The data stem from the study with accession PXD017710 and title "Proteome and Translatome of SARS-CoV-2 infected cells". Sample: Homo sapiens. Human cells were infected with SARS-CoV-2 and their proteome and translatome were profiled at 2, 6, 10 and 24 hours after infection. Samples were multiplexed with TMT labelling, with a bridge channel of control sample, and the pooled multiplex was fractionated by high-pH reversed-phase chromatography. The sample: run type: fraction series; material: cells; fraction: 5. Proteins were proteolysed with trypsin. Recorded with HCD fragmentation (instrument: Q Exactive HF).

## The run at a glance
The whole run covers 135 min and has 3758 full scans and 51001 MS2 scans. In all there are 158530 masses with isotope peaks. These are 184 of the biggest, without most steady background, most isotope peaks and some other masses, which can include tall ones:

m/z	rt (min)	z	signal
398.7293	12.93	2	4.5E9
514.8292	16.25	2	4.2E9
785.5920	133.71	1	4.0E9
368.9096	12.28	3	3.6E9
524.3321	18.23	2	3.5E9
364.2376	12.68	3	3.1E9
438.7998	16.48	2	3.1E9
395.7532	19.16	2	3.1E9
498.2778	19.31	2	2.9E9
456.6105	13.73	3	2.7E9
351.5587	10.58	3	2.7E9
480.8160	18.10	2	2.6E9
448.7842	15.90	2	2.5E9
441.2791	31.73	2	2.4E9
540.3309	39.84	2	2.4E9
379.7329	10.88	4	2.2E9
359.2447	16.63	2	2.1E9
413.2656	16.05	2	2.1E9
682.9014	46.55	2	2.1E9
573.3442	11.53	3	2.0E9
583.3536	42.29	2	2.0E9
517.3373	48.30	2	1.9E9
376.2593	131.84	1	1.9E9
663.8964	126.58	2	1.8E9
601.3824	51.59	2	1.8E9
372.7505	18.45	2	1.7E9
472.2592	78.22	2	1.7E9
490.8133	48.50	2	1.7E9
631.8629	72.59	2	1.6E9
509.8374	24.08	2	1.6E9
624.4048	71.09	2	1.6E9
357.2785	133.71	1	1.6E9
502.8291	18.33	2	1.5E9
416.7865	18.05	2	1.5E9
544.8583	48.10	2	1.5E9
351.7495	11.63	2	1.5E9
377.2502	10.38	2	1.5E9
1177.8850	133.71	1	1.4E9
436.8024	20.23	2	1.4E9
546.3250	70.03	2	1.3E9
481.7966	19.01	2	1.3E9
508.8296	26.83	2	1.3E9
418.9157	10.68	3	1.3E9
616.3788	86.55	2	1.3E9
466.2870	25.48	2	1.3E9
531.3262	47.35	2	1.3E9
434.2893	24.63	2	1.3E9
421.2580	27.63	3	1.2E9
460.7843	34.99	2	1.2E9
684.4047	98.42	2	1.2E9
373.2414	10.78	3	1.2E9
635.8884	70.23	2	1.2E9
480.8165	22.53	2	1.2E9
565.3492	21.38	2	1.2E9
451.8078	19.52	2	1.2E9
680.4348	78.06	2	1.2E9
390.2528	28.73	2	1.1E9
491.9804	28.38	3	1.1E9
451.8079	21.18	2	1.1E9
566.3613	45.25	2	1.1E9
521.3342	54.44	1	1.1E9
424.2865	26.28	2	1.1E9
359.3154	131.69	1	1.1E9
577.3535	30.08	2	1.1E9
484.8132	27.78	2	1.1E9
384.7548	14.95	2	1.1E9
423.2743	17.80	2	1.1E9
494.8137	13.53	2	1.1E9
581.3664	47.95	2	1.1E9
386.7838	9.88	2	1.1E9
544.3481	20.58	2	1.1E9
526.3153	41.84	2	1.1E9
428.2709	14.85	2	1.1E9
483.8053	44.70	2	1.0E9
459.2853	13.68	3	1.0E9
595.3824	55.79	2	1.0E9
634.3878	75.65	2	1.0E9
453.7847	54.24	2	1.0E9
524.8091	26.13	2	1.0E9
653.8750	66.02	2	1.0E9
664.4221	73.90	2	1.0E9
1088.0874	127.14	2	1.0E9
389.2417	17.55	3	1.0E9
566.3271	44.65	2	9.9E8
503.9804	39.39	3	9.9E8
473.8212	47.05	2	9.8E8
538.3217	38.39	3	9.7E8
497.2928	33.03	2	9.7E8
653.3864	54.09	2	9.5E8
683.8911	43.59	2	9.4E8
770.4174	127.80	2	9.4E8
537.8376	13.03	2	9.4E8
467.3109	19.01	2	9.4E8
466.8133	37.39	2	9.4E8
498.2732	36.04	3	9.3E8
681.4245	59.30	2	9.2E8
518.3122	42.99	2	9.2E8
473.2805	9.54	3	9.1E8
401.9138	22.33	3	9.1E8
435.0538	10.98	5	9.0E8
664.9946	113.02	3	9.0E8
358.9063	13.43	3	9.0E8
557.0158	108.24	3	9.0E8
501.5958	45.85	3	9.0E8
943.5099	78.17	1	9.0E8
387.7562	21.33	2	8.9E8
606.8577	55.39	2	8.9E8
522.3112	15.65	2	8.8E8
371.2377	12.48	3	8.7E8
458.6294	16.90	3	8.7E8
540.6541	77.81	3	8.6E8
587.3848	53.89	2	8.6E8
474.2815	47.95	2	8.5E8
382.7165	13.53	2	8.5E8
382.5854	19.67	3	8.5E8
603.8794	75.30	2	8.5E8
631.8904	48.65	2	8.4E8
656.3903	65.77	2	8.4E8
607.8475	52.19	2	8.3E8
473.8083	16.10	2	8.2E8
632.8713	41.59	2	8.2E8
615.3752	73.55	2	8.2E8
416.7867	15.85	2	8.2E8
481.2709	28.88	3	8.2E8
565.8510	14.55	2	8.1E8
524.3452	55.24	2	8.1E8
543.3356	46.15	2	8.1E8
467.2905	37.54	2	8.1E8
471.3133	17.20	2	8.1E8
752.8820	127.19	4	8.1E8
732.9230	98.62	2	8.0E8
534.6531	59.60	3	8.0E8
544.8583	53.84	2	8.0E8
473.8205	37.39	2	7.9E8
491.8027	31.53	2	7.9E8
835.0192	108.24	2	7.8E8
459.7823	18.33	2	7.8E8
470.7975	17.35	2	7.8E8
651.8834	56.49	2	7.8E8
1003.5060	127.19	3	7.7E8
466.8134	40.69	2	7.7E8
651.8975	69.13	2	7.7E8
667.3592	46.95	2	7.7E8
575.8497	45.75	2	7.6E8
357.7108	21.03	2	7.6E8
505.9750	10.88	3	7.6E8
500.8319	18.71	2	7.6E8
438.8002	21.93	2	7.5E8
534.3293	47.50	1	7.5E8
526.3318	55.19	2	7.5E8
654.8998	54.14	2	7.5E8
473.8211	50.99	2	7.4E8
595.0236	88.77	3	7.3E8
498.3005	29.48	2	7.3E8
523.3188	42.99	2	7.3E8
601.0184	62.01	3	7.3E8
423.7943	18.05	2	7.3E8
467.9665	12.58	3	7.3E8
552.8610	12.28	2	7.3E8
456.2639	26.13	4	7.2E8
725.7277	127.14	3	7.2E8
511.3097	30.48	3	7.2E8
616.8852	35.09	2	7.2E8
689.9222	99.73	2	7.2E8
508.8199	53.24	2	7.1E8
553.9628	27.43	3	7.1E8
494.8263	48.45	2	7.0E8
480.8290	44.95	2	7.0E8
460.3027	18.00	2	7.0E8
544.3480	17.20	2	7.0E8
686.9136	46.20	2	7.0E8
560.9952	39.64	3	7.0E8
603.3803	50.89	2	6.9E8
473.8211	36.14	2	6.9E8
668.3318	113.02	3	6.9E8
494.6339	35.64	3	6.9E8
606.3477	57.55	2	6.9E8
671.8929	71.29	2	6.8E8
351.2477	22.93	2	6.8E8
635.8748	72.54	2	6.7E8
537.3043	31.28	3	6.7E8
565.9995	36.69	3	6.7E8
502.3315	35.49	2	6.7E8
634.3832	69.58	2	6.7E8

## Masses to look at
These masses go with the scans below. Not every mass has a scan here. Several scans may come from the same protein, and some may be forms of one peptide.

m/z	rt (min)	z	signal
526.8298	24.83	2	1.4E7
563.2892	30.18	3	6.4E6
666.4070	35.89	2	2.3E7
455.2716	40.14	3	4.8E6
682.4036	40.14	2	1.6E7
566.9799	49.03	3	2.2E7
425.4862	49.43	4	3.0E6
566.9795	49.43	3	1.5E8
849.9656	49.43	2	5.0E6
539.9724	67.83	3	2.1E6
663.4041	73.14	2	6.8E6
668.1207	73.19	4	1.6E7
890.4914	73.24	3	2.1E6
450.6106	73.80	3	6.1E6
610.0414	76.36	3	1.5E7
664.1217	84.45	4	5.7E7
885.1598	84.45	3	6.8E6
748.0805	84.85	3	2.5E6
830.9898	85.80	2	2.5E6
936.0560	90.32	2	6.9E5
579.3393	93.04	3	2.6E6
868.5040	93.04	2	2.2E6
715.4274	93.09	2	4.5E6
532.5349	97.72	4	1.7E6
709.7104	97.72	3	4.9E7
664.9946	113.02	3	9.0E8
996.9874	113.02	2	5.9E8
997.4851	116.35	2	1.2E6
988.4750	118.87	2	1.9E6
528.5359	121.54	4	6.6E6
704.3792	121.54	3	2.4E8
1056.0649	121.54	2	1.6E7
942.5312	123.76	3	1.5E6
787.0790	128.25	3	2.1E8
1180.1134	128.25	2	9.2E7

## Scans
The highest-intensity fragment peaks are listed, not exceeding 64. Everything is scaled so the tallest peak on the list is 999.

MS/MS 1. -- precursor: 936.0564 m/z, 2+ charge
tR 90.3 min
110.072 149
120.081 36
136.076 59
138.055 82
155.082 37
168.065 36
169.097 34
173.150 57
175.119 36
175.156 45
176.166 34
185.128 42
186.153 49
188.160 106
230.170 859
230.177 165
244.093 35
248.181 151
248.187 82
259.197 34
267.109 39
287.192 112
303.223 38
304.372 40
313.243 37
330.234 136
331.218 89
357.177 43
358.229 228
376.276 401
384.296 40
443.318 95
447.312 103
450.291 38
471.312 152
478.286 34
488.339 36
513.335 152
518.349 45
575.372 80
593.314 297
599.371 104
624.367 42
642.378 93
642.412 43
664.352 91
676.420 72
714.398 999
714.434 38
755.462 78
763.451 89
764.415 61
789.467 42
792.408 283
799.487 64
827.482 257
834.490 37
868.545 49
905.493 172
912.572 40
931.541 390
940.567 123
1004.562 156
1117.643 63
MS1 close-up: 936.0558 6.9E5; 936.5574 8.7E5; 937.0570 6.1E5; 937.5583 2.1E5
Ranking:
1. [TMT6plex]-GALQN[Deamidated]IIPASTGAAK[TMT6plex] [confident]
Interpreted peaks: 714.398 b5 | 230.170 intact tag | 376.276 y1 | 931.541 y8 | 827.482 b6 | 358.229 b2 | 471.312 b3 | 330.234 a2 | 940.567 b7 | 287.192 b1 | 599.371 b4 | 447.312 y2 | 443.318 a3 | 763.451 y6 | 575.372 y4 | 676.420 y5 | 799.487 a6 | 518.349 y3 | 357.177 int LQN[Deamidated] | 185.128 int AL | 912.572 a7 | 834.490 y7 | 244.093 int QN[Deamidated] | 169.097 int PA | 259.197 a1

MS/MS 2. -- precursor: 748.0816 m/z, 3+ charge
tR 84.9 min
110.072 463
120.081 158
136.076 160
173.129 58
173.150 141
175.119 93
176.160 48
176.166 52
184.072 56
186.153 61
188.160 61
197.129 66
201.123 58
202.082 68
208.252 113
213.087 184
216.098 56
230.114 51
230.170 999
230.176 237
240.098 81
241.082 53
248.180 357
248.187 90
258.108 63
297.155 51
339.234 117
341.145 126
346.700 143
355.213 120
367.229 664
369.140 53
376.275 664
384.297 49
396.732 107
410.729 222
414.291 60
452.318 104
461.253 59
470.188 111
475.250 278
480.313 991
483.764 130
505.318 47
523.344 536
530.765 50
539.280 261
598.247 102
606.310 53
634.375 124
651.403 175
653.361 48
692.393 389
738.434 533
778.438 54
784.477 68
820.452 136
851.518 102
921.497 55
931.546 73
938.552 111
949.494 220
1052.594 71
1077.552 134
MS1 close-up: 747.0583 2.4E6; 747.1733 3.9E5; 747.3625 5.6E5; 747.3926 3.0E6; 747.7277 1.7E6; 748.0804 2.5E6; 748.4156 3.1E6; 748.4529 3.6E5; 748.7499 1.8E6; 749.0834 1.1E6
Ranking:
1. [TMT6plex]-HLPDQEQLNSLSQFK[TMT6plex] [confident]
Interpreted peaks: 230.170 intact tag | 480.313 b2 | 367.229 b1 | 376.275 y1 | 523.344 y2 | 738.434 y4 | 110.072 immonium H | 692.393 b4 | 475.250 b6++ | 539.280 b7++ | 410.729 b5++ | 949.494 b6 | 213.087 int PD | 651.403 y3 | 120.081 immonium F | 346.700 b4++ | 820.452 b5 | 1077.552 b7 | 341.145 int PDQ | 634.375 y3-NH3 | 339.234 a1 | 938.552 y6 | 470.188 int PDQE | 452.318 a2 | 851.518 y5 | 598.247 int PDQEQ | 240.098 int QE-H2O | 1052.594 y7 | 202.082 int NS | 258.108 int QE | 173.129 int SL-CO | 201.123 int SL | 216.098 int SQ | 184.072 int NS-H2O | 921.497 a6 | 230.114 int QE-CO | 530.765 b7-NH3++

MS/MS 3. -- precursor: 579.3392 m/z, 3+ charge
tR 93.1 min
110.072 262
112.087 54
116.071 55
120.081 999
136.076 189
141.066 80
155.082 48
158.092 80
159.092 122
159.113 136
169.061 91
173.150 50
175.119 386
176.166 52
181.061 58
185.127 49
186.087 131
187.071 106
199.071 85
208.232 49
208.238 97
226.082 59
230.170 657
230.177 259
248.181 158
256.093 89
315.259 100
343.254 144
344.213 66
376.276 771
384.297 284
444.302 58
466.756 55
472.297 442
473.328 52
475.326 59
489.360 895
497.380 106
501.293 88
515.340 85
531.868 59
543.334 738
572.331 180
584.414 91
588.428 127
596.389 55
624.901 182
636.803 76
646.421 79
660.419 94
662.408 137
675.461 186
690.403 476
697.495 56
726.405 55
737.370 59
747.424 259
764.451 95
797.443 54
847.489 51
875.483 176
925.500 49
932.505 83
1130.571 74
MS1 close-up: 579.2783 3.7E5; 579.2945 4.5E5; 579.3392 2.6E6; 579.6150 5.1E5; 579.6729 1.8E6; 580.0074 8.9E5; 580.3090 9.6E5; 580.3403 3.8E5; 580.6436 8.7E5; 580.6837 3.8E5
Ranking:
1. [TMT6plex]-LEAFGQGESVLK[TMT6plex] [confident]
Interpreted peaks: 120.081 immonium F | 489.360 y2 | 376.276 y1 | 543.334 b3 | 230.170 intact tag | 690.403 b4 | 472.297 b2 | 747.424 b5 | 675.461 y4 | 875.483 b6 | 343.254 b1 | 662.408 a4 | 186.087 int GQ | 588.428 y3 | 187.071 int GE | 315.259 a1 | 169.061 int GE-H2O | 515.340 a3 | 932.505 b7 | 158.092 int GQ-CO | 1130.571 b9-H2O | 444.302 a2 | 847.489 a6

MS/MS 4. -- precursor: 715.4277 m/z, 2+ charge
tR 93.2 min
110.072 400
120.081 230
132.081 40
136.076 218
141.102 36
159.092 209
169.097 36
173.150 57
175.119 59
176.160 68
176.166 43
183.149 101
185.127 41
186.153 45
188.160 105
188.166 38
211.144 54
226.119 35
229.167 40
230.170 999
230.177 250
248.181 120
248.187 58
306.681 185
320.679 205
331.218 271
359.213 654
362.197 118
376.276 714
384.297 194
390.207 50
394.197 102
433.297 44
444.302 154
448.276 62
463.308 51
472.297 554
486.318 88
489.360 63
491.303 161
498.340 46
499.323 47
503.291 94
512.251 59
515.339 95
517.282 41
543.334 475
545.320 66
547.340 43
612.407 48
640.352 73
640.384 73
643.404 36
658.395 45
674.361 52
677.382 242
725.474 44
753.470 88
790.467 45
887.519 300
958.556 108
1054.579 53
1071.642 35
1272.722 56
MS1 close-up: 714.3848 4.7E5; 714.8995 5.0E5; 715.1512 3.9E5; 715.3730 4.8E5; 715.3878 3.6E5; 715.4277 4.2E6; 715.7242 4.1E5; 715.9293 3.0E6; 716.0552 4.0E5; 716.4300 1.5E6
Ranking:
1. [TMT6plex]-Q[Deamidated]LAPIWDK[TMT6plex] [confident]
Interpreted peaks: 230.170 intact tag | 376.276 y1 | 359.213 b1 | 472.297 b2 | 543.334 b3 | 887.519 y5 | 331.218 a1 | 677.382 y3 | 159.092 immonium W | 491.303 y2 | 444.302 a2 | 958.556 y6 | 183.149 int PI-CO | 515.339 a3 | 753.470 b5 | 640.384 b4 | 512.251 int PIWD | 211.144 int PI | 1054.579 b7 | 790.467 y4 | 725.474 a5 | 185.127 int LA | 141.102 int AP-CO | 169.097 int AP | 1071.642 y7

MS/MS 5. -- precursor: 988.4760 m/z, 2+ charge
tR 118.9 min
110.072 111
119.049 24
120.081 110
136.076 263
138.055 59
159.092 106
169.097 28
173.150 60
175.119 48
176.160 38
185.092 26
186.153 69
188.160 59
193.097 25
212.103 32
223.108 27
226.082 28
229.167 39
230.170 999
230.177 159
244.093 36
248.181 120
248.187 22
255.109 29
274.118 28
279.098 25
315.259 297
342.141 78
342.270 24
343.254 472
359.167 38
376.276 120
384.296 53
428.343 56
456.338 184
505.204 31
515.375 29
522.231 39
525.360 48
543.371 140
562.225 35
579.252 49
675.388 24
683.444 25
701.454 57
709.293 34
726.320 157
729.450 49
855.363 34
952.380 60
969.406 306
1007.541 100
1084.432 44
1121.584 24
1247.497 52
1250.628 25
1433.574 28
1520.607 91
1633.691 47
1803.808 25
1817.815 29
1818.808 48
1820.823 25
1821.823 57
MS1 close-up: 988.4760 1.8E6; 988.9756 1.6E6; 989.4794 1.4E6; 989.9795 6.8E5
Ranking:
1. [TMT6plex]-LISWYDNEFGYSN[Ammonia-loss]R [likely]
Interpreted peaks: 230.170 intact tag | 343.254 b1 | 969.406 y8 | 315.259 a1 | 136.076 immonium Y | 456.338 b2 | 726.320 y6 | 543.371 b3 | 120.081 immonium F | 159.092 immonium W | 1007.541 b6 | 1520.607 y12 | 342.141 y3-NH3 | 952.380 y8-NH3 | 701.454 a4 | 428.343 a2 | 1247.497 y10 | 729.450 b4 | 579.252 y5 | 175.119 y1 | 525.360 b3-H2O | 1633.691 y13 | 1084.432 y9 | 522.231 y4 | 359.167 y3 | 244.093 int NE | 562.225 y5-NH3 | 855.363 y7 | 709.293 y6-NH3 | 505.204 y4-NH3 | 255.109 y2-NH3 | 515.375 a3 | 1433.574 y11 | 226.082 int NE-H2O | 274.118 int SW | 1250.628 b8 | 279.098 int YD | 1121.584 b7

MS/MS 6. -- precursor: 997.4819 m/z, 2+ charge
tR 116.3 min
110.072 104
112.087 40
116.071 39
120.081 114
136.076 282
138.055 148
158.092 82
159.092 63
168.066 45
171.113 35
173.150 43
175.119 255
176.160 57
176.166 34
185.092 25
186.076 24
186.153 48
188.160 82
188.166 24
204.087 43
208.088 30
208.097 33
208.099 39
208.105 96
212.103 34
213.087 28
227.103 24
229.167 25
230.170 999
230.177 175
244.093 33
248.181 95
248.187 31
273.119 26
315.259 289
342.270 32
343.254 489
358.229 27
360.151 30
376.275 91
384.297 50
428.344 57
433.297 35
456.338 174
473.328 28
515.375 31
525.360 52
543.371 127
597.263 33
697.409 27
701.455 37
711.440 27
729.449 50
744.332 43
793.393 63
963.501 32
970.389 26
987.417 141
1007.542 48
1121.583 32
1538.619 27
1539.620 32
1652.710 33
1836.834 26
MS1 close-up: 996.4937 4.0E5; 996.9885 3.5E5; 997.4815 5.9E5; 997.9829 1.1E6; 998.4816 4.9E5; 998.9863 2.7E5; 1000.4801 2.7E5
Ranking:
1. [TMT6plex]-LISWYDNEFGYSN[Deamidated]R [confident]
Interpreted peaks: 230.170 intact tag | 343.254 b1 | 315.259 a1 | 136.076 immonium Y | 175.119 y1 | 456.338 b2 | 987.417 y8 | 543.371 b3 | 120.081 immonium F | 158.092 y1-NH3 | 159.092 immonium W | 428.344 a2 | 525.360 b3-H2O | 729.449 b4 | 1007.542 b6 | 744.332 y6 | 112.087 immonium R-NH3 | 701.455 a4 | 244.093 int NE | 597.263 y5 | 1539.620 y12 isotope | 1121.583 b7 | 515.375 a3 | 360.151 y3-NH3 | 1538.619 y12 | 711.440 b4-H2O | 970.389 y8-NH3 | 273.119 y2-NH3

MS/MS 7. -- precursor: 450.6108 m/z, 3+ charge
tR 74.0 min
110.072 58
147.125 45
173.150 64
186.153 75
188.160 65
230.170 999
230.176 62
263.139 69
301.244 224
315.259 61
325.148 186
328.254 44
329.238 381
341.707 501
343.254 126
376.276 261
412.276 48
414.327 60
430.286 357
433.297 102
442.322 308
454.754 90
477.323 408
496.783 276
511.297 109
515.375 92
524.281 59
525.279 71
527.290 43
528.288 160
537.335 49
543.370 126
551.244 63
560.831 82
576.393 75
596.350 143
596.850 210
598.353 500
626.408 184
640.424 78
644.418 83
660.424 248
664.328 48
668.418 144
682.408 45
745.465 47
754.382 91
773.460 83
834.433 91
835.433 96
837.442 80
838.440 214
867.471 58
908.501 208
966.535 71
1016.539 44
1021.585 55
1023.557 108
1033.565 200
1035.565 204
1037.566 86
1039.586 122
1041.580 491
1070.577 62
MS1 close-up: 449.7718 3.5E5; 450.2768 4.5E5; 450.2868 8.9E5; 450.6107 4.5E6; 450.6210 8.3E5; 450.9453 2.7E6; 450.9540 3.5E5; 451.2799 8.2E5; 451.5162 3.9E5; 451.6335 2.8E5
Ranking: none found

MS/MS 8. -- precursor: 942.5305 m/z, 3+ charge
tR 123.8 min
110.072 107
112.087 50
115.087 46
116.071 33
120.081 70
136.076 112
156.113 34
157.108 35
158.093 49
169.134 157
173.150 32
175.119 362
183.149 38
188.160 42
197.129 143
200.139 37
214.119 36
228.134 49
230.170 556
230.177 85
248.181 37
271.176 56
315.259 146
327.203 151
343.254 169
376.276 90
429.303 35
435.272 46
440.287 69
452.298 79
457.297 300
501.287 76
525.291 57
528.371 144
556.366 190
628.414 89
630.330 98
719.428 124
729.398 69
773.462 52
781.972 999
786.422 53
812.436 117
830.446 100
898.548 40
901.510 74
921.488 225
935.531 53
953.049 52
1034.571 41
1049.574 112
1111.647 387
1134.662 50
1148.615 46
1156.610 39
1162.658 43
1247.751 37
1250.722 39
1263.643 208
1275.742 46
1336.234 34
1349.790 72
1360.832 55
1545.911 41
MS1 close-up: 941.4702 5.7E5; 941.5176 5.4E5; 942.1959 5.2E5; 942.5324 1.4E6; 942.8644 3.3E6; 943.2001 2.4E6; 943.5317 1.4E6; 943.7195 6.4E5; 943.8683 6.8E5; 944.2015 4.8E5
Ranking:
1. [TMT6plex]-INVYSDLNDPVVRPLGSENLLLR [confident]
Interpreted peaks: 781.972 y14++ | 230.170 intact tag | 1111.647 y10 | 175.119 y1 | 457.297 b2 | 921.488 b6 | 1263.643 b9 | 556.366 b3 | 343.254 b1 | 169.134 int PV-CO | 315.259 a1 | 528.371 a3 | 197.129 int PV | 719.428 b4 | 136.076 immonium Y | 628.414 y5 | 452.298 int PVVR | 901.510 y8 | 1349.790 y12-NH3 | 271.176 y2-NH3 | 953.049 y17++ | 773.462 y14-NH3++ | 112.087 immonium R-NH3 | 228.134 int LN | 158.093 y1-NH3 | 1148.615 b8 | 1545.911 y14-NH3 | 1034.571 b7 | 1250.722 y11-NH3 | 1156.610 b19++ | 200.139 int LN-CO | 214.119 int NV | 429.303 a2 | 157.108 y1-H2O

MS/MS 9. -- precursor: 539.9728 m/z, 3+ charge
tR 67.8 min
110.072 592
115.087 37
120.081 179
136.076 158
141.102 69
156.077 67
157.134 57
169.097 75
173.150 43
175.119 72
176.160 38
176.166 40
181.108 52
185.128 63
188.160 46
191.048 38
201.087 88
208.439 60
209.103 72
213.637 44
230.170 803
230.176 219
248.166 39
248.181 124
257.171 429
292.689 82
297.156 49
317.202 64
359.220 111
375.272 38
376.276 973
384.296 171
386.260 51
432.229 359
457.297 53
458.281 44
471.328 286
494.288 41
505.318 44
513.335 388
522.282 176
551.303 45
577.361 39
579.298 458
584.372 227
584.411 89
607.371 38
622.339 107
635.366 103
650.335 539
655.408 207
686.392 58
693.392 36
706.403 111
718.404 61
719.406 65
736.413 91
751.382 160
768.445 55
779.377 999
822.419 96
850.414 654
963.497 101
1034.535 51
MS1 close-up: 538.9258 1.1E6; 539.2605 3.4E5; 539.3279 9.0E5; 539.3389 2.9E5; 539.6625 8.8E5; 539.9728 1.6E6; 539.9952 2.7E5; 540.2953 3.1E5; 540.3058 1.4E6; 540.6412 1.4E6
Ranking:
1. [TMT6plex]-SN[Deamidated]FAEALAAHK[TMT6plex] [confident]
Interpreted peaks: 779.377 b5 | 376.276 y1 | 230.170 intact tag | 850.414 b6 | 110.072 immonium H | 650.335 b4 | 579.298 b3 | 257.171 y2++ | 513.335 y2 | 432.229 b2 | 584.372 y3 | 655.408 y4 | 120.081 immonium F | 751.382 a5 | 622.339 a4 | 963.497 b7 | 822.419 a6 | 201.087 int AE | 292.689 y3++ | 209.103 int AH | 317.202 b1 | 185.128 int AL | 157.134 int AL-CO | 181.108 int AH-CO | 1034.535 b8 | 551.303 a3

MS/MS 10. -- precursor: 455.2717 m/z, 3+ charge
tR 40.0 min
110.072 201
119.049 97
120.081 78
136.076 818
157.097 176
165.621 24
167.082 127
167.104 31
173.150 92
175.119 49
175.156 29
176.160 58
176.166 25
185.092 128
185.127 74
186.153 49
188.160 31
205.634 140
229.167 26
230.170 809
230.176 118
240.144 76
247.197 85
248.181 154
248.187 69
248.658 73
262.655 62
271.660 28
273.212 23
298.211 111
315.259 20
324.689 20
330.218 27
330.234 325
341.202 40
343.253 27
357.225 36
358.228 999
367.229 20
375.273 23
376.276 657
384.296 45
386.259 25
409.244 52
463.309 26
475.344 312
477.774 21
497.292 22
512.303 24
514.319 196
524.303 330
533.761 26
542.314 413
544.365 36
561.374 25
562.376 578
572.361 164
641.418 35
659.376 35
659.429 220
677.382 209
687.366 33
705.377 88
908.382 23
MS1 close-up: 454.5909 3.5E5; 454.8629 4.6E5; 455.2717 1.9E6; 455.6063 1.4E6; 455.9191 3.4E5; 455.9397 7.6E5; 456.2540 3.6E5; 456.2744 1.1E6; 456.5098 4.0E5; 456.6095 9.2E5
Ranking:
1. [TMT6plex]-QPSYPSVK[TMT6plex] [confident]
Interpreted peaks: 358.228 b1 | 136.076 immonium Y | 230.170 intact tag | 376.276 y1 | 562.376 y3 | 542.314 b3 | 524.303 b3-H2O | 330.234 a1 | 475.344 y2 | 659.429 y4 | 677.382 a4 | 514.319 a3 | 157.097 int PS-CO | 185.092 int PS | 167.082 int PS-H2O | 705.377 b4 | 544.365 y3-H2O | 641.418 y4-H2O | 687.366 b4-H2O | 330.218 y4++

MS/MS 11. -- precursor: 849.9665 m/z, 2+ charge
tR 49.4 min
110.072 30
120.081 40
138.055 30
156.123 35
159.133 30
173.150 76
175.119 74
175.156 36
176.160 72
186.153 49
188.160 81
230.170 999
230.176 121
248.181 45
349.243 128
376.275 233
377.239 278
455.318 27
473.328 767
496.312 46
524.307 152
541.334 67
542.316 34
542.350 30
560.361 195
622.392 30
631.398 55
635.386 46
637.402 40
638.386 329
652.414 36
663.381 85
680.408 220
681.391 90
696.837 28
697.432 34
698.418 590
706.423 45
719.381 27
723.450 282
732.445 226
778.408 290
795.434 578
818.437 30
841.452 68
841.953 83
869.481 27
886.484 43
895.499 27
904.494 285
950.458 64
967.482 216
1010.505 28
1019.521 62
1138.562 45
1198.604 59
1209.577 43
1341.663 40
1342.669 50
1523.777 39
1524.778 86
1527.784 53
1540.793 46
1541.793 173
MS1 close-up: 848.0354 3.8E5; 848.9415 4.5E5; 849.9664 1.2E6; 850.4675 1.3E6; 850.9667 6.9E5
Ranking:
1. [TMT6plex]-FFRN[Deamidated]GDTASPK[TMT6plex] [confident]
Interpreted peaks: 230.170 intact tag | 473.328 y2 | 795.434 b4 | 778.408 b4-NH3 | 904.494 y7 | 377.239 b1 | 376.275 y1 | 732.445 y5 | 680.408 b3 | 967.482 b6 | 560.361 y3 | 524.307 b2 | 349.243 a1 | 663.381 b3-NH3 | 841.953 prec-NH3++ isotope | 841.452 prec-NH3++ | 950.458 b6-NH3 | 1019.521 y8 | 631.398 y4 | 496.312 a2 | 1209.577 b9-NH3 | 886.484 y7-H2O | 120.081 immonium F | 652.414 a3 | 542.350 y3-H2O | 455.318 y2-H2O

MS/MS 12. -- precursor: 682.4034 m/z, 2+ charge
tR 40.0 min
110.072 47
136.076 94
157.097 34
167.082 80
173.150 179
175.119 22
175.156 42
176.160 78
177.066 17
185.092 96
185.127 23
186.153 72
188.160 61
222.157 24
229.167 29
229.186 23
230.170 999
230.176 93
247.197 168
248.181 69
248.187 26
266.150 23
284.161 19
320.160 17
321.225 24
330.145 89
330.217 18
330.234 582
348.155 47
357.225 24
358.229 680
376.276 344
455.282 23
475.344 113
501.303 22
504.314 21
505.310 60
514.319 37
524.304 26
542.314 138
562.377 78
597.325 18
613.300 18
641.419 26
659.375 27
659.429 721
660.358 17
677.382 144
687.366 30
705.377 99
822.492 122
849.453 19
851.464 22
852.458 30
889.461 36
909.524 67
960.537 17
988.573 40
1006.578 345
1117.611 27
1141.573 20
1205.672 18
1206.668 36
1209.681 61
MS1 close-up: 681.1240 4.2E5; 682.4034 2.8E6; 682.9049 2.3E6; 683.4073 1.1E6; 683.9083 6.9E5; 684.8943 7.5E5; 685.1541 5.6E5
The same neutral mass as scan 10, in a different charge state and at about the same time. Shared peaks include that scan's b1, b3, b4, y1, y2, y3, y4 and y4++.
Ranking:
1. [TMT6plex]-QPSYPSVK[TMT6plex] [confident]
Interpreted peaks: 230.170 intact tag | 659.429 y4 | 358.229 b1 | 330.234 a1 | 1006.578 y7 | 376.276 y1 | 677.382 a4 | 542.314 b3 | 822.492 y5 | 475.344 y2 | 705.377 b4 | 185.092 int PS | 136.076 immonium Y | 330.145 int PSY-H2O | 167.082 int PS-H2O | 562.377 y3 | 909.524 y6 | 348.155 int PSY | 988.573 y7-H2O | 514.319 a3 | 889.461 b6 | 157.097 int PS-CO | 687.366 b4-H2O | 524.304 b3-H2O | 641.419 y4-H2O | 266.150 int PSV-H2O | 455.282 b2 | 284.161 int PSV | 330.217 y4++

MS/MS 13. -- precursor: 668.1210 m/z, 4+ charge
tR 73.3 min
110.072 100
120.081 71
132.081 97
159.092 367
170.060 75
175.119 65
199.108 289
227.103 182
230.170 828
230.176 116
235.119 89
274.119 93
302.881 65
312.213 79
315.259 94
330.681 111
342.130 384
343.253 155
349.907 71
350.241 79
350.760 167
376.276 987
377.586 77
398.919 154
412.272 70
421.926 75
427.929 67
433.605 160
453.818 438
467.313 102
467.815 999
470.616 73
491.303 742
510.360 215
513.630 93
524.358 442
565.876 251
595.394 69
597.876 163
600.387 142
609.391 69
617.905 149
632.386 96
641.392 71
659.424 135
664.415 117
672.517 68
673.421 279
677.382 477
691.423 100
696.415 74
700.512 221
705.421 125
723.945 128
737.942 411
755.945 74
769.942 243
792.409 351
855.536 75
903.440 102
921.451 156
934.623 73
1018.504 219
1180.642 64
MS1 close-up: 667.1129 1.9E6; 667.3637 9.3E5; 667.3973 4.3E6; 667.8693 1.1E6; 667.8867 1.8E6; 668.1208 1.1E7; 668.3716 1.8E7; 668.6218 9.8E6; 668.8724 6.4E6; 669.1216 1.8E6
Ranking:
1. [TMT6plex]-IK[TMT6plex]PHLM[Oxidation]SQELPEDWDK[TMT6plex] [confident]
Interpreted peaks: 467.815 b4++ | 376.276 y1 | 230.170 intact tag | 491.303 y2 | 677.382 y3 | 524.358 b5++ | 342.130 int PED | 159.092 immonium W | 792.409 y4 | 199.108 int PE-CO | 769.942 b9++ | 700.512 b2 | 1018.504 y6 | 227.103 int PE | 350.760 b2++ | 597.876 b6++ | 921.451 y5 | 343.253 b1 | 398.919 b6+++ | 705.421 b8++ | 330.681 y3-NH3++ | 903.440 y5-H2O | 110.072 immonium H | 632.386 b7-H2O++ | 315.259 a1 | 513.630 b9+++ | 235.119 int PH | 350.241 b5+++ isotope | 312.213 b4+++ | 696.415 b8-H2O++ | 934.623 b4 | 470.616 b8+++ | 641.392 b7++ | 349.907 b5+++ | 672.517 a2 | 427.929 b7+++

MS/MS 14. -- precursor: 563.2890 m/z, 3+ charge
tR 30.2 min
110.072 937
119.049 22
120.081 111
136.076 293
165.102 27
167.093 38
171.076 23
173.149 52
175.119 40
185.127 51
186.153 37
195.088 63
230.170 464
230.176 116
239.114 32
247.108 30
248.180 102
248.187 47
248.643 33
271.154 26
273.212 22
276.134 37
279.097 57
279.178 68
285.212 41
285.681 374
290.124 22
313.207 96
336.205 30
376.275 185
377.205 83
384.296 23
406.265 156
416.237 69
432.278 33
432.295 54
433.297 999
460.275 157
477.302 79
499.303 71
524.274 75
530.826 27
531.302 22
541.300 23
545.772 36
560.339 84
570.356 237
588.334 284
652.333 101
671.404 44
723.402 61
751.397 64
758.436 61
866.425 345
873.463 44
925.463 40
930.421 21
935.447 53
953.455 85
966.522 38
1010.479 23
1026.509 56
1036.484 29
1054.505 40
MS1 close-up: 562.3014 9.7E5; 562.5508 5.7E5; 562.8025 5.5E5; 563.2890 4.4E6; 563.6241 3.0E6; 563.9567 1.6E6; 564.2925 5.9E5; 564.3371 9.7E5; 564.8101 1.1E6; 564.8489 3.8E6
Ranking:
1. [TMT6plex]-M[Oxidation]FQYDSTHGK[TMT6plex] [confident]
Interpreted peaks: 433.297 y2 | 110.072 immonium H | 230.170 intact tag | 285.681 y3++ | 866.425 b5-CH4SO | 136.076 immonium Y | 588.334 b3-CH4SO | 570.356 y3 | 376.275 y1 | 460.275 b2-CH4SO | 120.081 immonium F | 652.333 b3 | 953.455 b6-CH4SO | 377.205 b1 | 524.274 b2 | 751.397 b4-CH4SO | 195.088 int HG | 758.436 y5 | 279.097 int YD | 671.404 y4 | 873.463 y6 | 1054.505 b7-CH4SO | 167.093 int HG-CO | 276.134 int FQ | 239.114 int TH | 336.205 y4++ | 930.421 b5

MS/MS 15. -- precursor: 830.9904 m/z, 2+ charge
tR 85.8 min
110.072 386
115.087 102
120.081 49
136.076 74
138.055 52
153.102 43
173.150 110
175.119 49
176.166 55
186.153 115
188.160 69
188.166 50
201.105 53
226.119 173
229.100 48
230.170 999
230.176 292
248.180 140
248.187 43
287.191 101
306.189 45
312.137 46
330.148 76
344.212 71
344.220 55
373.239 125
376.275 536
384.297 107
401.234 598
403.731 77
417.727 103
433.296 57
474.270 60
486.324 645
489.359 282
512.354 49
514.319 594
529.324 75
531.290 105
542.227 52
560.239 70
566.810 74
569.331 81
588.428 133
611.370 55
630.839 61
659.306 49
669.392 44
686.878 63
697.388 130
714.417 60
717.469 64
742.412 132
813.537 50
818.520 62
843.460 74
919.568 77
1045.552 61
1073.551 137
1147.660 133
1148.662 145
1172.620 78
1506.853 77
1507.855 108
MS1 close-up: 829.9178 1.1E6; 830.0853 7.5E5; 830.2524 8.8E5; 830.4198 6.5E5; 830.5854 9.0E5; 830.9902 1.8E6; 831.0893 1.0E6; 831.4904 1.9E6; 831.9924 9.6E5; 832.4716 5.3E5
Ranking:
1. [TMT6plex]-GGGLPMTTEVLK[TMT6plex] [confident]
Interpreted peaks: 230.170 intact tag | 486.324 a4 | 401.234 b3 | 514.319 b4 | 376.275 y1 | 489.359 y2 | 1148.662 y8 isotope | 1073.551 b9 | 588.428 y3 | 1147.660 y8 | 742.412 b6 | 373.239 a3 | 287.191 b1 | 1172.620 b10 | 919.568 y6 | 330.148 int PMT | 843.460 b7 | 344.212 b2 | 560.239 int PMTTE | 717.469 y4 | 818.520 y5 | 1045.552 a9 | 714.417 a6 | 611.370 b5 | 659.306 int PMTTEV | 312.137 int PMT-H2O

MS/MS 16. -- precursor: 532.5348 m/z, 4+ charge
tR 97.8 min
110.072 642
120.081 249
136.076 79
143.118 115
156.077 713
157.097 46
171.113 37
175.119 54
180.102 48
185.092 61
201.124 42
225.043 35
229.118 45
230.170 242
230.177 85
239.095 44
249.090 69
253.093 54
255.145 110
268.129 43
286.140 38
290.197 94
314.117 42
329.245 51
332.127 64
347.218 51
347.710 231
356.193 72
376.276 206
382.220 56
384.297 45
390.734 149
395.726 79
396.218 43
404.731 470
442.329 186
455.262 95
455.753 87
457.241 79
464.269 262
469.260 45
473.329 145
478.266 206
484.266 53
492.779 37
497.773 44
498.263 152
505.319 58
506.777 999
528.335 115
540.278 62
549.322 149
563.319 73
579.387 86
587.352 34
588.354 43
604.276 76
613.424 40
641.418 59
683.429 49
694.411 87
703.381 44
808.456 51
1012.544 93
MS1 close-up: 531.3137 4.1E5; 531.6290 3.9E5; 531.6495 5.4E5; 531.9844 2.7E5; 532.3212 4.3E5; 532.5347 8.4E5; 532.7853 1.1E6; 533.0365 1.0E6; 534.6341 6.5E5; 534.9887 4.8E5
Ranking:
1. [TMT6plex]-VIHDNFGIVEGLM[Oxidation]TTVH [confident]
Interpreted peaks: 506.777 b7++ | 156.077 y1 | 110.072 immonium H | 404.731 b5++ | 120.081 immonium F | 230.170 intact tag | 347.710 b4++ | 478.266 b6++ | 442.329 b2 | 498.263 b7-NH3++ | 143.118 int GI-CO | 255.145 y2 | 290.197 b3++ | 1012.544 b7 | 694.411 b4 | 579.387 b3 | 395.726 b5-H2O++ | 457.241 y4 | 604.276 y5 | 563.319 b8++ | 356.193 y3 | 249.090 int M[Oxidation]T | 540.278 y5-CH4SO | 253.093 int HD | 808.456 b5 | 229.118 int VE | 469.260 b6-H2O++ | 497.773 b7-H2O++ | 396.218 b5-NH3++ | 268.129 int VEG-H2O | 201.124 int TV | 286.140 int VEG | 171.113 int GI

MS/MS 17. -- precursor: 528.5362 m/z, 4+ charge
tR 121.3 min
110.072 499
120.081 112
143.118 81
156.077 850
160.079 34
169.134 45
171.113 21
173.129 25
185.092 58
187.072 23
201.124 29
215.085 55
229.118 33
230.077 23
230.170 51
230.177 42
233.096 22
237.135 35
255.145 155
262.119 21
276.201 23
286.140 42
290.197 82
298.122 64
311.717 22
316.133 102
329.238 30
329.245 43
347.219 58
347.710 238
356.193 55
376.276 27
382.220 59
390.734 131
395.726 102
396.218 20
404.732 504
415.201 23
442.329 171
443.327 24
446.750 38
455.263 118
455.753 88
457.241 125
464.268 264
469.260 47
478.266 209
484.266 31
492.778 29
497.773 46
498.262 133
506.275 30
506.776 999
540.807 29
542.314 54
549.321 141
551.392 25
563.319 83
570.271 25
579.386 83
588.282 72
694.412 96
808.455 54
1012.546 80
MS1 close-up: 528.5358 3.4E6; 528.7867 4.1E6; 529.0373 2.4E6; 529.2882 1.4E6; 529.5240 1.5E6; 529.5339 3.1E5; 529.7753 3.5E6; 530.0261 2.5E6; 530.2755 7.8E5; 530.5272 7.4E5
Relative to scan 16, the neutral mass is about 15.99 Da lighter. Recurring here: that scan's b6++, b7, b7++, b8++, y1, y2, y3 and y4. Shifted by that mass: scan 16's y5 to 588.282.
Ranking:
1. [TMT6plex]-VIHDNFGIVEGLMTTVH [confident]
Interpreted peaks: 506.776 b7++ | 156.077 y1 | 404.732 b5++ | 110.072 immonium H | 347.710 b4++ | 478.266 b6++ | 442.329 b2 | 255.145 y2 | 498.262 b7-NH3++ | 457.241 y4 | 120.081 immonium F | 395.726 b5-H2O++ | 694.412 b4 | 579.386 b3 | 563.319 b8++ | 290.197 b3++ | 143.118 int GI-CO | 1012.546 b7 | 588.282 y5 | 356.193 y3 | 215.085 int MT-H2O | 808.455 b5 | 230.170 intact tag | 469.260 b6-H2O++ | 497.773 b7-H2O++ | 286.140 int VEG | 237.135 y2-H2O | 229.118 int VE | 329.238 b1 | 201.124 int TV | 173.129 int TV-CO | 551.392 a3 | 570.271 y5-H2O | 187.072 int EG | 230.077 int DN | 233.096 int MT | 262.119 int NF | 171.113 int GI | 396.218 b5-NH3++

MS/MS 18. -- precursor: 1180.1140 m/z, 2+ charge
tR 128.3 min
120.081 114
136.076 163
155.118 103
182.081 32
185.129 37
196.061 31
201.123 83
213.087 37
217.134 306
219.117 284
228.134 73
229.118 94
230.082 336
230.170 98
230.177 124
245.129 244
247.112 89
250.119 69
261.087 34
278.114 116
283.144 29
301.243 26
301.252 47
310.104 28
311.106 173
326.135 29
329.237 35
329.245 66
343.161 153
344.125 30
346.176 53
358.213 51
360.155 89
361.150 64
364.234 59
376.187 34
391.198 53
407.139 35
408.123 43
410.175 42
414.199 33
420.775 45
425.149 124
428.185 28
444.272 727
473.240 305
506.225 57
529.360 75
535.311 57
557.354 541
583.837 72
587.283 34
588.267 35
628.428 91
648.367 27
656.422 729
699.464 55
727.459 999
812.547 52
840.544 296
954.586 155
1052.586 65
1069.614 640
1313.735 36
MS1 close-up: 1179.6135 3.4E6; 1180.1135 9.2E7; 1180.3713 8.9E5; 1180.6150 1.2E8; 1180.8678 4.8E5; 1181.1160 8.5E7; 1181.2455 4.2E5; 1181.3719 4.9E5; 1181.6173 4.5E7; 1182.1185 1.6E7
Ranking:
1. [TMT6plex]-VDIVAINDPFIDLNYM[Oxidation]VY [confident]
Interpreted peaks: 727.459 b5 | 656.422 b4 | 444.272 b2 | 1069.614 b8 | 557.354 b3 | 217.134 int PF-CO | 473.240 int DPFI | 840.544 b6 | 219.117 int M[Oxidation]V-CO | 245.129 int PF | 311.106 int YM[Oxidation] | 136.076 immonium Y | 954.586 b7 | 343.161 int IND | 425.149 int NYM[Oxidation] | 278.114 int NY | 120.081 immonium F | 230.170 intact tag | 229.118 int DI | 628.428 a4 | 247.112 int M[Oxidation]V | 360.155 int DPF | 201.123 int DI-CO | 529.360 a3 | 228.134 int IN | 250.119 int NY-CO | 1052.586 b8-NH3 | 506.225 int DLNY | 699.464 a5 | 391.198 int LNY | 812.547 a6 | 358.213 int PFI | 410.175 y3-H2O | 213.087 int DP | 185.129 int AI | 1313.735 b10 | 329.237 b1 | 376.187 int FID | 414.199 int AIND | 182.081 y1 | 428.185 y3 | 301.243 a1

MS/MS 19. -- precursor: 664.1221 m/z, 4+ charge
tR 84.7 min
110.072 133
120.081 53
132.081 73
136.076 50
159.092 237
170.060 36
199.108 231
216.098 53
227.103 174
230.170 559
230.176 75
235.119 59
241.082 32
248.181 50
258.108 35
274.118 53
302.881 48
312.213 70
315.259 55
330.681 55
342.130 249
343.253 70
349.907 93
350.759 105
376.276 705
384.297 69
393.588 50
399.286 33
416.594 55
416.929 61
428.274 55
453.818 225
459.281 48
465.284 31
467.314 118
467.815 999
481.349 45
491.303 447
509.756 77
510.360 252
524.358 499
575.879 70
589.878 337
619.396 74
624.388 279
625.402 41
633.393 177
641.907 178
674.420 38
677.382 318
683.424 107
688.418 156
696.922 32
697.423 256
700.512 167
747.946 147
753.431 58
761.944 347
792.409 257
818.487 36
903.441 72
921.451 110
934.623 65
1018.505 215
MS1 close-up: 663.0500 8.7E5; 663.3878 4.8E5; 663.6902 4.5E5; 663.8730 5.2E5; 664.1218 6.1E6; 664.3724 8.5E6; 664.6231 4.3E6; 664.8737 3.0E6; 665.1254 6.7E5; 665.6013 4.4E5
Against scan 13, this peptide measures about 16.00 Da lighter. Recurring here: scan 13's b5++, b5+++, y1, y2, y3, y4, y5 and y6. Shifted by that mass, divided by the ion's charge: that scan's b6++ to 589.878, b6+++ to 393.588, b7++ to 633.393, b8++ to 697.423, b8+++ to 465.284.
Ranking:
1. [TMT6plex]-IK[TMT6plex]PHLMSQELPEDWDK[TMT6plex] [confident]
Interpreted peaks: 467.815 b4++ | 376.276 y1 | 230.170 intact tag | 524.358 b5++ | 491.303 y2 | 761.944 b9++ | 589.878 b6++ | 677.382 y3 | 624.388 b7-H2O++ | 792.409 y4 | 697.423 b8++ | 342.130 int PED | 159.092 immonium W | 199.108 int PE-CO | 1018.505 y6 | 633.393 b7++ | 227.103 int PE | 700.512 b2 | 688.418 b8-H2O++ | 110.072 immonium H | 921.451 y5 | 350.759 b2++ | 349.907 b5+++ | 509.756 y6++ | 903.441 y5-H2O | 312.213 b4+++ | 343.253 b1 | 934.623 b4 | 235.119 int PH | 753.431 b9-NH3++ | 315.259 a1 | 330.681 y3-NH3++ | 216.098 int SQ | 393.588 b6+++ | 818.487 b10++ | 258.108 int QE | 399.286 b3++ | 465.284 b8+++

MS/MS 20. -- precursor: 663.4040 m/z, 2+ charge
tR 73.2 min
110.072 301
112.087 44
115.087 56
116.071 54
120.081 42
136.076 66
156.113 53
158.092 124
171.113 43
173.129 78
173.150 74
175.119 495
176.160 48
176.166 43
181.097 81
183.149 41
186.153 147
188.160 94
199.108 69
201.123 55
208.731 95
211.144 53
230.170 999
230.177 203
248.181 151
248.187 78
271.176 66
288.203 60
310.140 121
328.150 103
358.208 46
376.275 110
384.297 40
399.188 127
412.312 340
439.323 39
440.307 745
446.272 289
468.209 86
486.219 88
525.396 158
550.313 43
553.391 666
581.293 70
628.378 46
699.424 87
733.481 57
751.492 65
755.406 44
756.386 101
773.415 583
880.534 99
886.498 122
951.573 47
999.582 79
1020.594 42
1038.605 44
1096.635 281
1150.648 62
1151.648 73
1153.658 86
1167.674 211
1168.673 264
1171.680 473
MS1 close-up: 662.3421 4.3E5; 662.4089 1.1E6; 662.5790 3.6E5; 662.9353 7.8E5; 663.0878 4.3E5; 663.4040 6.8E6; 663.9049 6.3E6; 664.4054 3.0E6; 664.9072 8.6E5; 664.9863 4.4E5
Ranking:
1. [TMT6plex]-PLIPTEASIR [confident]
Interpreted peaks: 230.170 intact tag | 440.307 b2 | 553.391 b3 | 773.415 y7 | 175.119 y1 | 412.312 a2 | 446.272 y4 | 525.396 a3 | 399.188 int PTEA | 158.092 y1-NH3 | 886.498 y8 | 310.140 int PTE-H2O | 328.150 int PTE | 756.386 y7-NH3 | 880.534 b6 | 486.219 int PTEAS | 181.097 int PT-H2O | 999.582 y9 | 173.129 int SI-CO | 199.108 int PT | 271.176 y2-NH3 | 751.492 b5 | 288.203 y2 | 733.481 b5-H2O | 201.123 int SI | 211.144 int IP | 951.573 b7 | 358.208 y3-NH3 | 112.087 immonium R-NH3 | 1038.605 b8 | 755.406 y7-H2O | 171.113 int PT-CO | 1020.594 b8-H2O | 183.149 int IP-CO

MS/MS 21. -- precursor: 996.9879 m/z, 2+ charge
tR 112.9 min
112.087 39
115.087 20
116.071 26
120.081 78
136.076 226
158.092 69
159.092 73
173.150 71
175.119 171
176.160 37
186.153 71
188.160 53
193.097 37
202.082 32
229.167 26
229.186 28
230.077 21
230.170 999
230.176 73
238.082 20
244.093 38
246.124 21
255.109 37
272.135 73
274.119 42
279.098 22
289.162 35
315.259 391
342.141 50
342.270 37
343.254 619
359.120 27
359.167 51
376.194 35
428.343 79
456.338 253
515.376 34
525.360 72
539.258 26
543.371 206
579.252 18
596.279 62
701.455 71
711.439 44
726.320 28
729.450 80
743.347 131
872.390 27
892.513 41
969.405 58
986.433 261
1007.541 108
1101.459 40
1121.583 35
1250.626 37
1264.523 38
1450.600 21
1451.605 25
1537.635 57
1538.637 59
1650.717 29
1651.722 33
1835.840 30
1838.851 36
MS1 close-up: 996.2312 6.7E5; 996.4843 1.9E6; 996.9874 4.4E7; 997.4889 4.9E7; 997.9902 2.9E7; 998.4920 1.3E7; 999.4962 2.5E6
Relative to scan 6, the neutral mass is about 0.99 Da lighter. Recurring here: that scan's b1, b2, b3, b4, b6, b7 and y1. Shifted by that mass: scan 6's y5 to 596.279, y6 to 743.347, y8 to 986.433, y12 to 1537.635.
Ranking:
1. [TMT6plex]-LISWYDNEFGYSNR [confident]
Interpreted peaks: 230.170 intact tag | 343.254 b1 | 315.259 a1 | 986.433 y8 | 456.338 b2 | 136.076 immonium Y | 543.371 b3 | 175.119 y1 | 743.347 y6 | 1007.541 b6 | 729.450 b4 | 428.343 a2 | 120.081 immonium F | 272.135 y2-NH3 | 159.092 immonium W | 525.360 b3-H2O | 701.455 a4 | 158.092 y1-NH3 | 596.279 y5 | 1538.637 y12 isotope | 969.405 y8-NH3 | 1537.635 y12 | 359.167 y3-NH3 | 711.439 b4-H2O | 274.119 int SW | 892.513 b5 | 1101.459 y9 | 112.087 immonium R-NH3 | 244.093 int NE | 1264.523 y10 | 1250.626 b8 | 376.194 y3 | 1121.583 b7 | 289.162 y2 | 515.376 a3 | 1651.722 y13 isotope | 202.082 int SN | 1650.717 y13 | 726.320 y6-NH3 | 872.390 y7 | 359.120 int DNE | 539.258 y4 | 1451.605 y11 isotope | 279.098 int YD | 1450.600 y11 | 246.124 int SW-CO | 230.077 int DN | 579.252 y5-NH3

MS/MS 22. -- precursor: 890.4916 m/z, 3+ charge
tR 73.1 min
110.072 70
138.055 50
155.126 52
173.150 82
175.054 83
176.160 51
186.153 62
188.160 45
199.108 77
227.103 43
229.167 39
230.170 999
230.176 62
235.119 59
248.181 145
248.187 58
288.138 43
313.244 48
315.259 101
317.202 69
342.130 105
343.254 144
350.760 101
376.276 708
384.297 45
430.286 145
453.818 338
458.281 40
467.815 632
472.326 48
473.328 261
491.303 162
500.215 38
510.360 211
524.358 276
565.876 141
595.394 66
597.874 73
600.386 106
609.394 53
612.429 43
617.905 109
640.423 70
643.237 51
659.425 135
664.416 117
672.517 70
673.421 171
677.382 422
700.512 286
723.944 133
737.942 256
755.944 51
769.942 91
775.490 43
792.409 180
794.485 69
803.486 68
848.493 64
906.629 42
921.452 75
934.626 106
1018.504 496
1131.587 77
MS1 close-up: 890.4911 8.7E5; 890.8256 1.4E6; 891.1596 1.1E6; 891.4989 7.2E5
Same neutral mass as scan 13, at another charge and at about the same time. Shared peaks include scan 13's b6++, b9++, y1, y2, y3, y4, y5 and y6.
Ranking:
1. [TMT6plex]-IK[TMT6plex]PHLM[Oxidation]SQELPEDWDK[TMT6plex] [confident]
Interpreted peaks: 230.170 intact tag | 376.276 y1 | 467.815 b4++ | 1018.504 y6 | 677.382 y3 | 700.512 b2 | 524.358 b5++ | 792.409 y4 | 491.303 y2 | 343.254 b1 | 934.626 b4 | 342.130 int PED | 350.760 b2++ | 315.259 a1 | 769.942 b9++ | 1131.587 y7 | 199.108 int PE-CO | 921.452 y5 | 597.874 b6++ | 110.072 immonium H | 672.517 a2 | 235.119 int PH | 643.237 int PEDWD | 227.103 int PE | 906.629 a4

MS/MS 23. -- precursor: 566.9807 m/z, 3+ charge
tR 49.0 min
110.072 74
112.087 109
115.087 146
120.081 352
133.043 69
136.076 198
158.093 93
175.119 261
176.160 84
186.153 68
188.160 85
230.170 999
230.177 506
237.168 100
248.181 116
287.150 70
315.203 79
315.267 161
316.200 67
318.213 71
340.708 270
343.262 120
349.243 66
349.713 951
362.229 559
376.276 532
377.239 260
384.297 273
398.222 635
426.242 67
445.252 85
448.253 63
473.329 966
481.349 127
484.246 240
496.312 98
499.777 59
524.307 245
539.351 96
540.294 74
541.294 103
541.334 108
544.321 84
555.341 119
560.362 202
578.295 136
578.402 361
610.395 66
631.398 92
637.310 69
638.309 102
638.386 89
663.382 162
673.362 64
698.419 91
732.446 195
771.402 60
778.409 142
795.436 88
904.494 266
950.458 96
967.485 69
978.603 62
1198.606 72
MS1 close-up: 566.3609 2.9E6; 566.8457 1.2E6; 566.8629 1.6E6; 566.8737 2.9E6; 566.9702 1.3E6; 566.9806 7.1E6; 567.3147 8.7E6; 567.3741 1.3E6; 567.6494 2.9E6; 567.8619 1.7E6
Same neutral mass as scan 11, at another charge and at about the same time. Recurring here: that scan's b4, b6, y1, y2, y3, y4, y5 and y7.
Ranking:
1. [TMT6plex]-FFRN[Deamidated]GDTASPK[TMT6plex] [confident]
Interpreted peaks: 230.170 intact tag | 473.329 y2 | 398.222 b4++ | 376.276 y1 | 120.081 immonium F | 340.708 b3++ | 904.494 y7 | 377.239 b1 | 524.307 b2 | 484.246 b6++ | 560.362 y3 | 732.446 y5 | 663.382 b3-NH3 | 778.409 b4-NH3 | 112.087 immonium R-NH3 | 237.168 y2++ | 496.312 a2 | 950.458 b6-NH3 | 631.398 y4 | 795.436 b4 | 967.485 b6 | 316.200 y4++ | 349.243 a1

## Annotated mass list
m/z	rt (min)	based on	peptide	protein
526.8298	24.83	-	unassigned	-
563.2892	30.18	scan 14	[TMT6plex]-M[Oxidation]FQYDSTHGK[TMT6plex]	GAPDH
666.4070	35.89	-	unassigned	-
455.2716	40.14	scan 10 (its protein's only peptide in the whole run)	[TMT6plex]-QPSYPSVK[TMT6plex]	NIFK (rests on one peptide)
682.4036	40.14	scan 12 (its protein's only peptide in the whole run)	[TMT6plex]-QPSYPSVK[TMT6plex]	NIFK (rests on one peptide)
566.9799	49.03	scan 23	[TMT6plex]-FFRN[Deamidated]GDTASPK[TMT6plex]	P4HB
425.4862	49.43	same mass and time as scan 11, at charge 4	[TMT6plex]-FFRN[Deamidated]GDTASPK[TMT6plex]	P4HB
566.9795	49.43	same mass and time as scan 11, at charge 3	[TMT6plex]-FFRN[Deamidated]GDTASPK[TMT6plex]	P4HB
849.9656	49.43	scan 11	[TMT6plex]-FFRN[Deamidated]GDTASPK[TMT6plex]	P4HB
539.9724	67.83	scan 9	[TMT6plex]-SN[Deamidated]FAEALAAHK[TMT6plex]	P4HB
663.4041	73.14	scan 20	[TMT6plex]-PLIPTEASIR	MSTO1
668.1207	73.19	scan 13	[TMT6plex]-IK[TMT6plex]PHLM[Oxidation]SQELPEDWDK[TMT6plex]	P4HB
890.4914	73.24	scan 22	[TMT6plex]-IK[TMT6plex]PHLM[Oxidation]SQELPEDWDK[TMT6plex]	P4HB
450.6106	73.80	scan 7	unassigned	-
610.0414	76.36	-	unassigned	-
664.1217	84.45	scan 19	[TMT6plex]-IK[TMT6plex]PHLMSQELPEDWDK[TMT6plex]	P4HB
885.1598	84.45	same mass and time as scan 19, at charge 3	[TMT6plex]-IK[TMT6plex]PHLMSQELPEDWDK[TMT6plex]	P4HB
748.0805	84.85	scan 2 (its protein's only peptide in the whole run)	[TMT6plex]-HLPDQEQLNSLSQFK[TMT6plex]	DIAPH3 (rests on one peptide)
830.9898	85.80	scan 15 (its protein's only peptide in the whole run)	[TMT6plex]-GGGLPMTTEVLK[TMT6plex]	PLEKHA2 (rests on one peptide)
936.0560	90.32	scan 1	[TMT6plex]-GALQN[Deamidated]IIPASTGAAK[TMT6plex]	GAPDH
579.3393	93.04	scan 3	[TMT6plex]-LEAFGQGESVLK[TMT6plex]	MSTO1
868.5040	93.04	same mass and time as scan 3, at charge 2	[TMT6plex]-LEAFGQGESVLK[TMT6plex]	MSTO1
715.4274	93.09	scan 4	[TMT6plex]-Q[Deamidated]LAPIWDK[TMT6plex]	P4HB
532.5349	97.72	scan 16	[TMT6plex]-VIHDNFGIVEGLM[Oxidation]TTVH	GAPDH
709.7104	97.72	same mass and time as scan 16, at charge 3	[TMT6plex]-VIHDNFGIVEGLM[Oxidation]TTVH	GAPDH
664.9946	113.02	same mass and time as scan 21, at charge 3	[TMT6plex]-LISWYDNEFGYSNR	GAPDH
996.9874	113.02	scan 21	[TMT6plex]-LISWYDNEFGYSNR	GAPDH
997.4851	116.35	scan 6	[TMT6plex]-LISWYDNEFGYSN[Deamidated]R	GAPDH
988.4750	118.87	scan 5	[TMT6plex]-LISWYDNEFGYSN[Ammonia-loss]R (uncertain)	GAPDH, if the peptide is right
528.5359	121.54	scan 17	[TMT6plex]-VIHDNFGIVEGLMTTVH	GAPDH
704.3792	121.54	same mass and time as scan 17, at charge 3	[TMT6plex]-VIHDNFGIVEGLMTTVH	GAPDH
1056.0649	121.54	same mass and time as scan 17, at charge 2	[TMT6plex]-VIHDNFGIVEGLMTTVH	GAPDH
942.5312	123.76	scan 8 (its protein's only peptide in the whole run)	[TMT6plex]-INVYSDLNDPVVRPLGSENLLLR	ATP11A (rests on one peptide)
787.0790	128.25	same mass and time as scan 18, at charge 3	[TMT6plex]-VDIVAINDPFIDLNYM[Oxidation]VY	GAPDH
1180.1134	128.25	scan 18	[TMT6plex]-VDIVAINDPFIDLNYM[Oxidation]VY	GAPDH

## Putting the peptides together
- Scans 1, 6, 14, 16, 17, 18 and 21: 5 peptides of Glyceraldehyde-3-phosphate dehydrogenase (GAPDH, P04406). These scans cover residues 28-55, 163-179, 201-215 and 310-323 of its 335 residues. Scan 5 may belong here too.
- Scans 3 and 20: 2 peptides of Protein misato homolog 1 (MSTO1, Q9BUK6). These scans cover residues 153-162 and 192-203 of its 570 residues.
- Scans 4, 9, 11, 13, 19, 22 and 23: 4 peptides of Protein disulfide-isomerase (P4HB, P07237). These scans cover residues 32-42, 104-114, 351-366 and 402-409 of its 508 residues.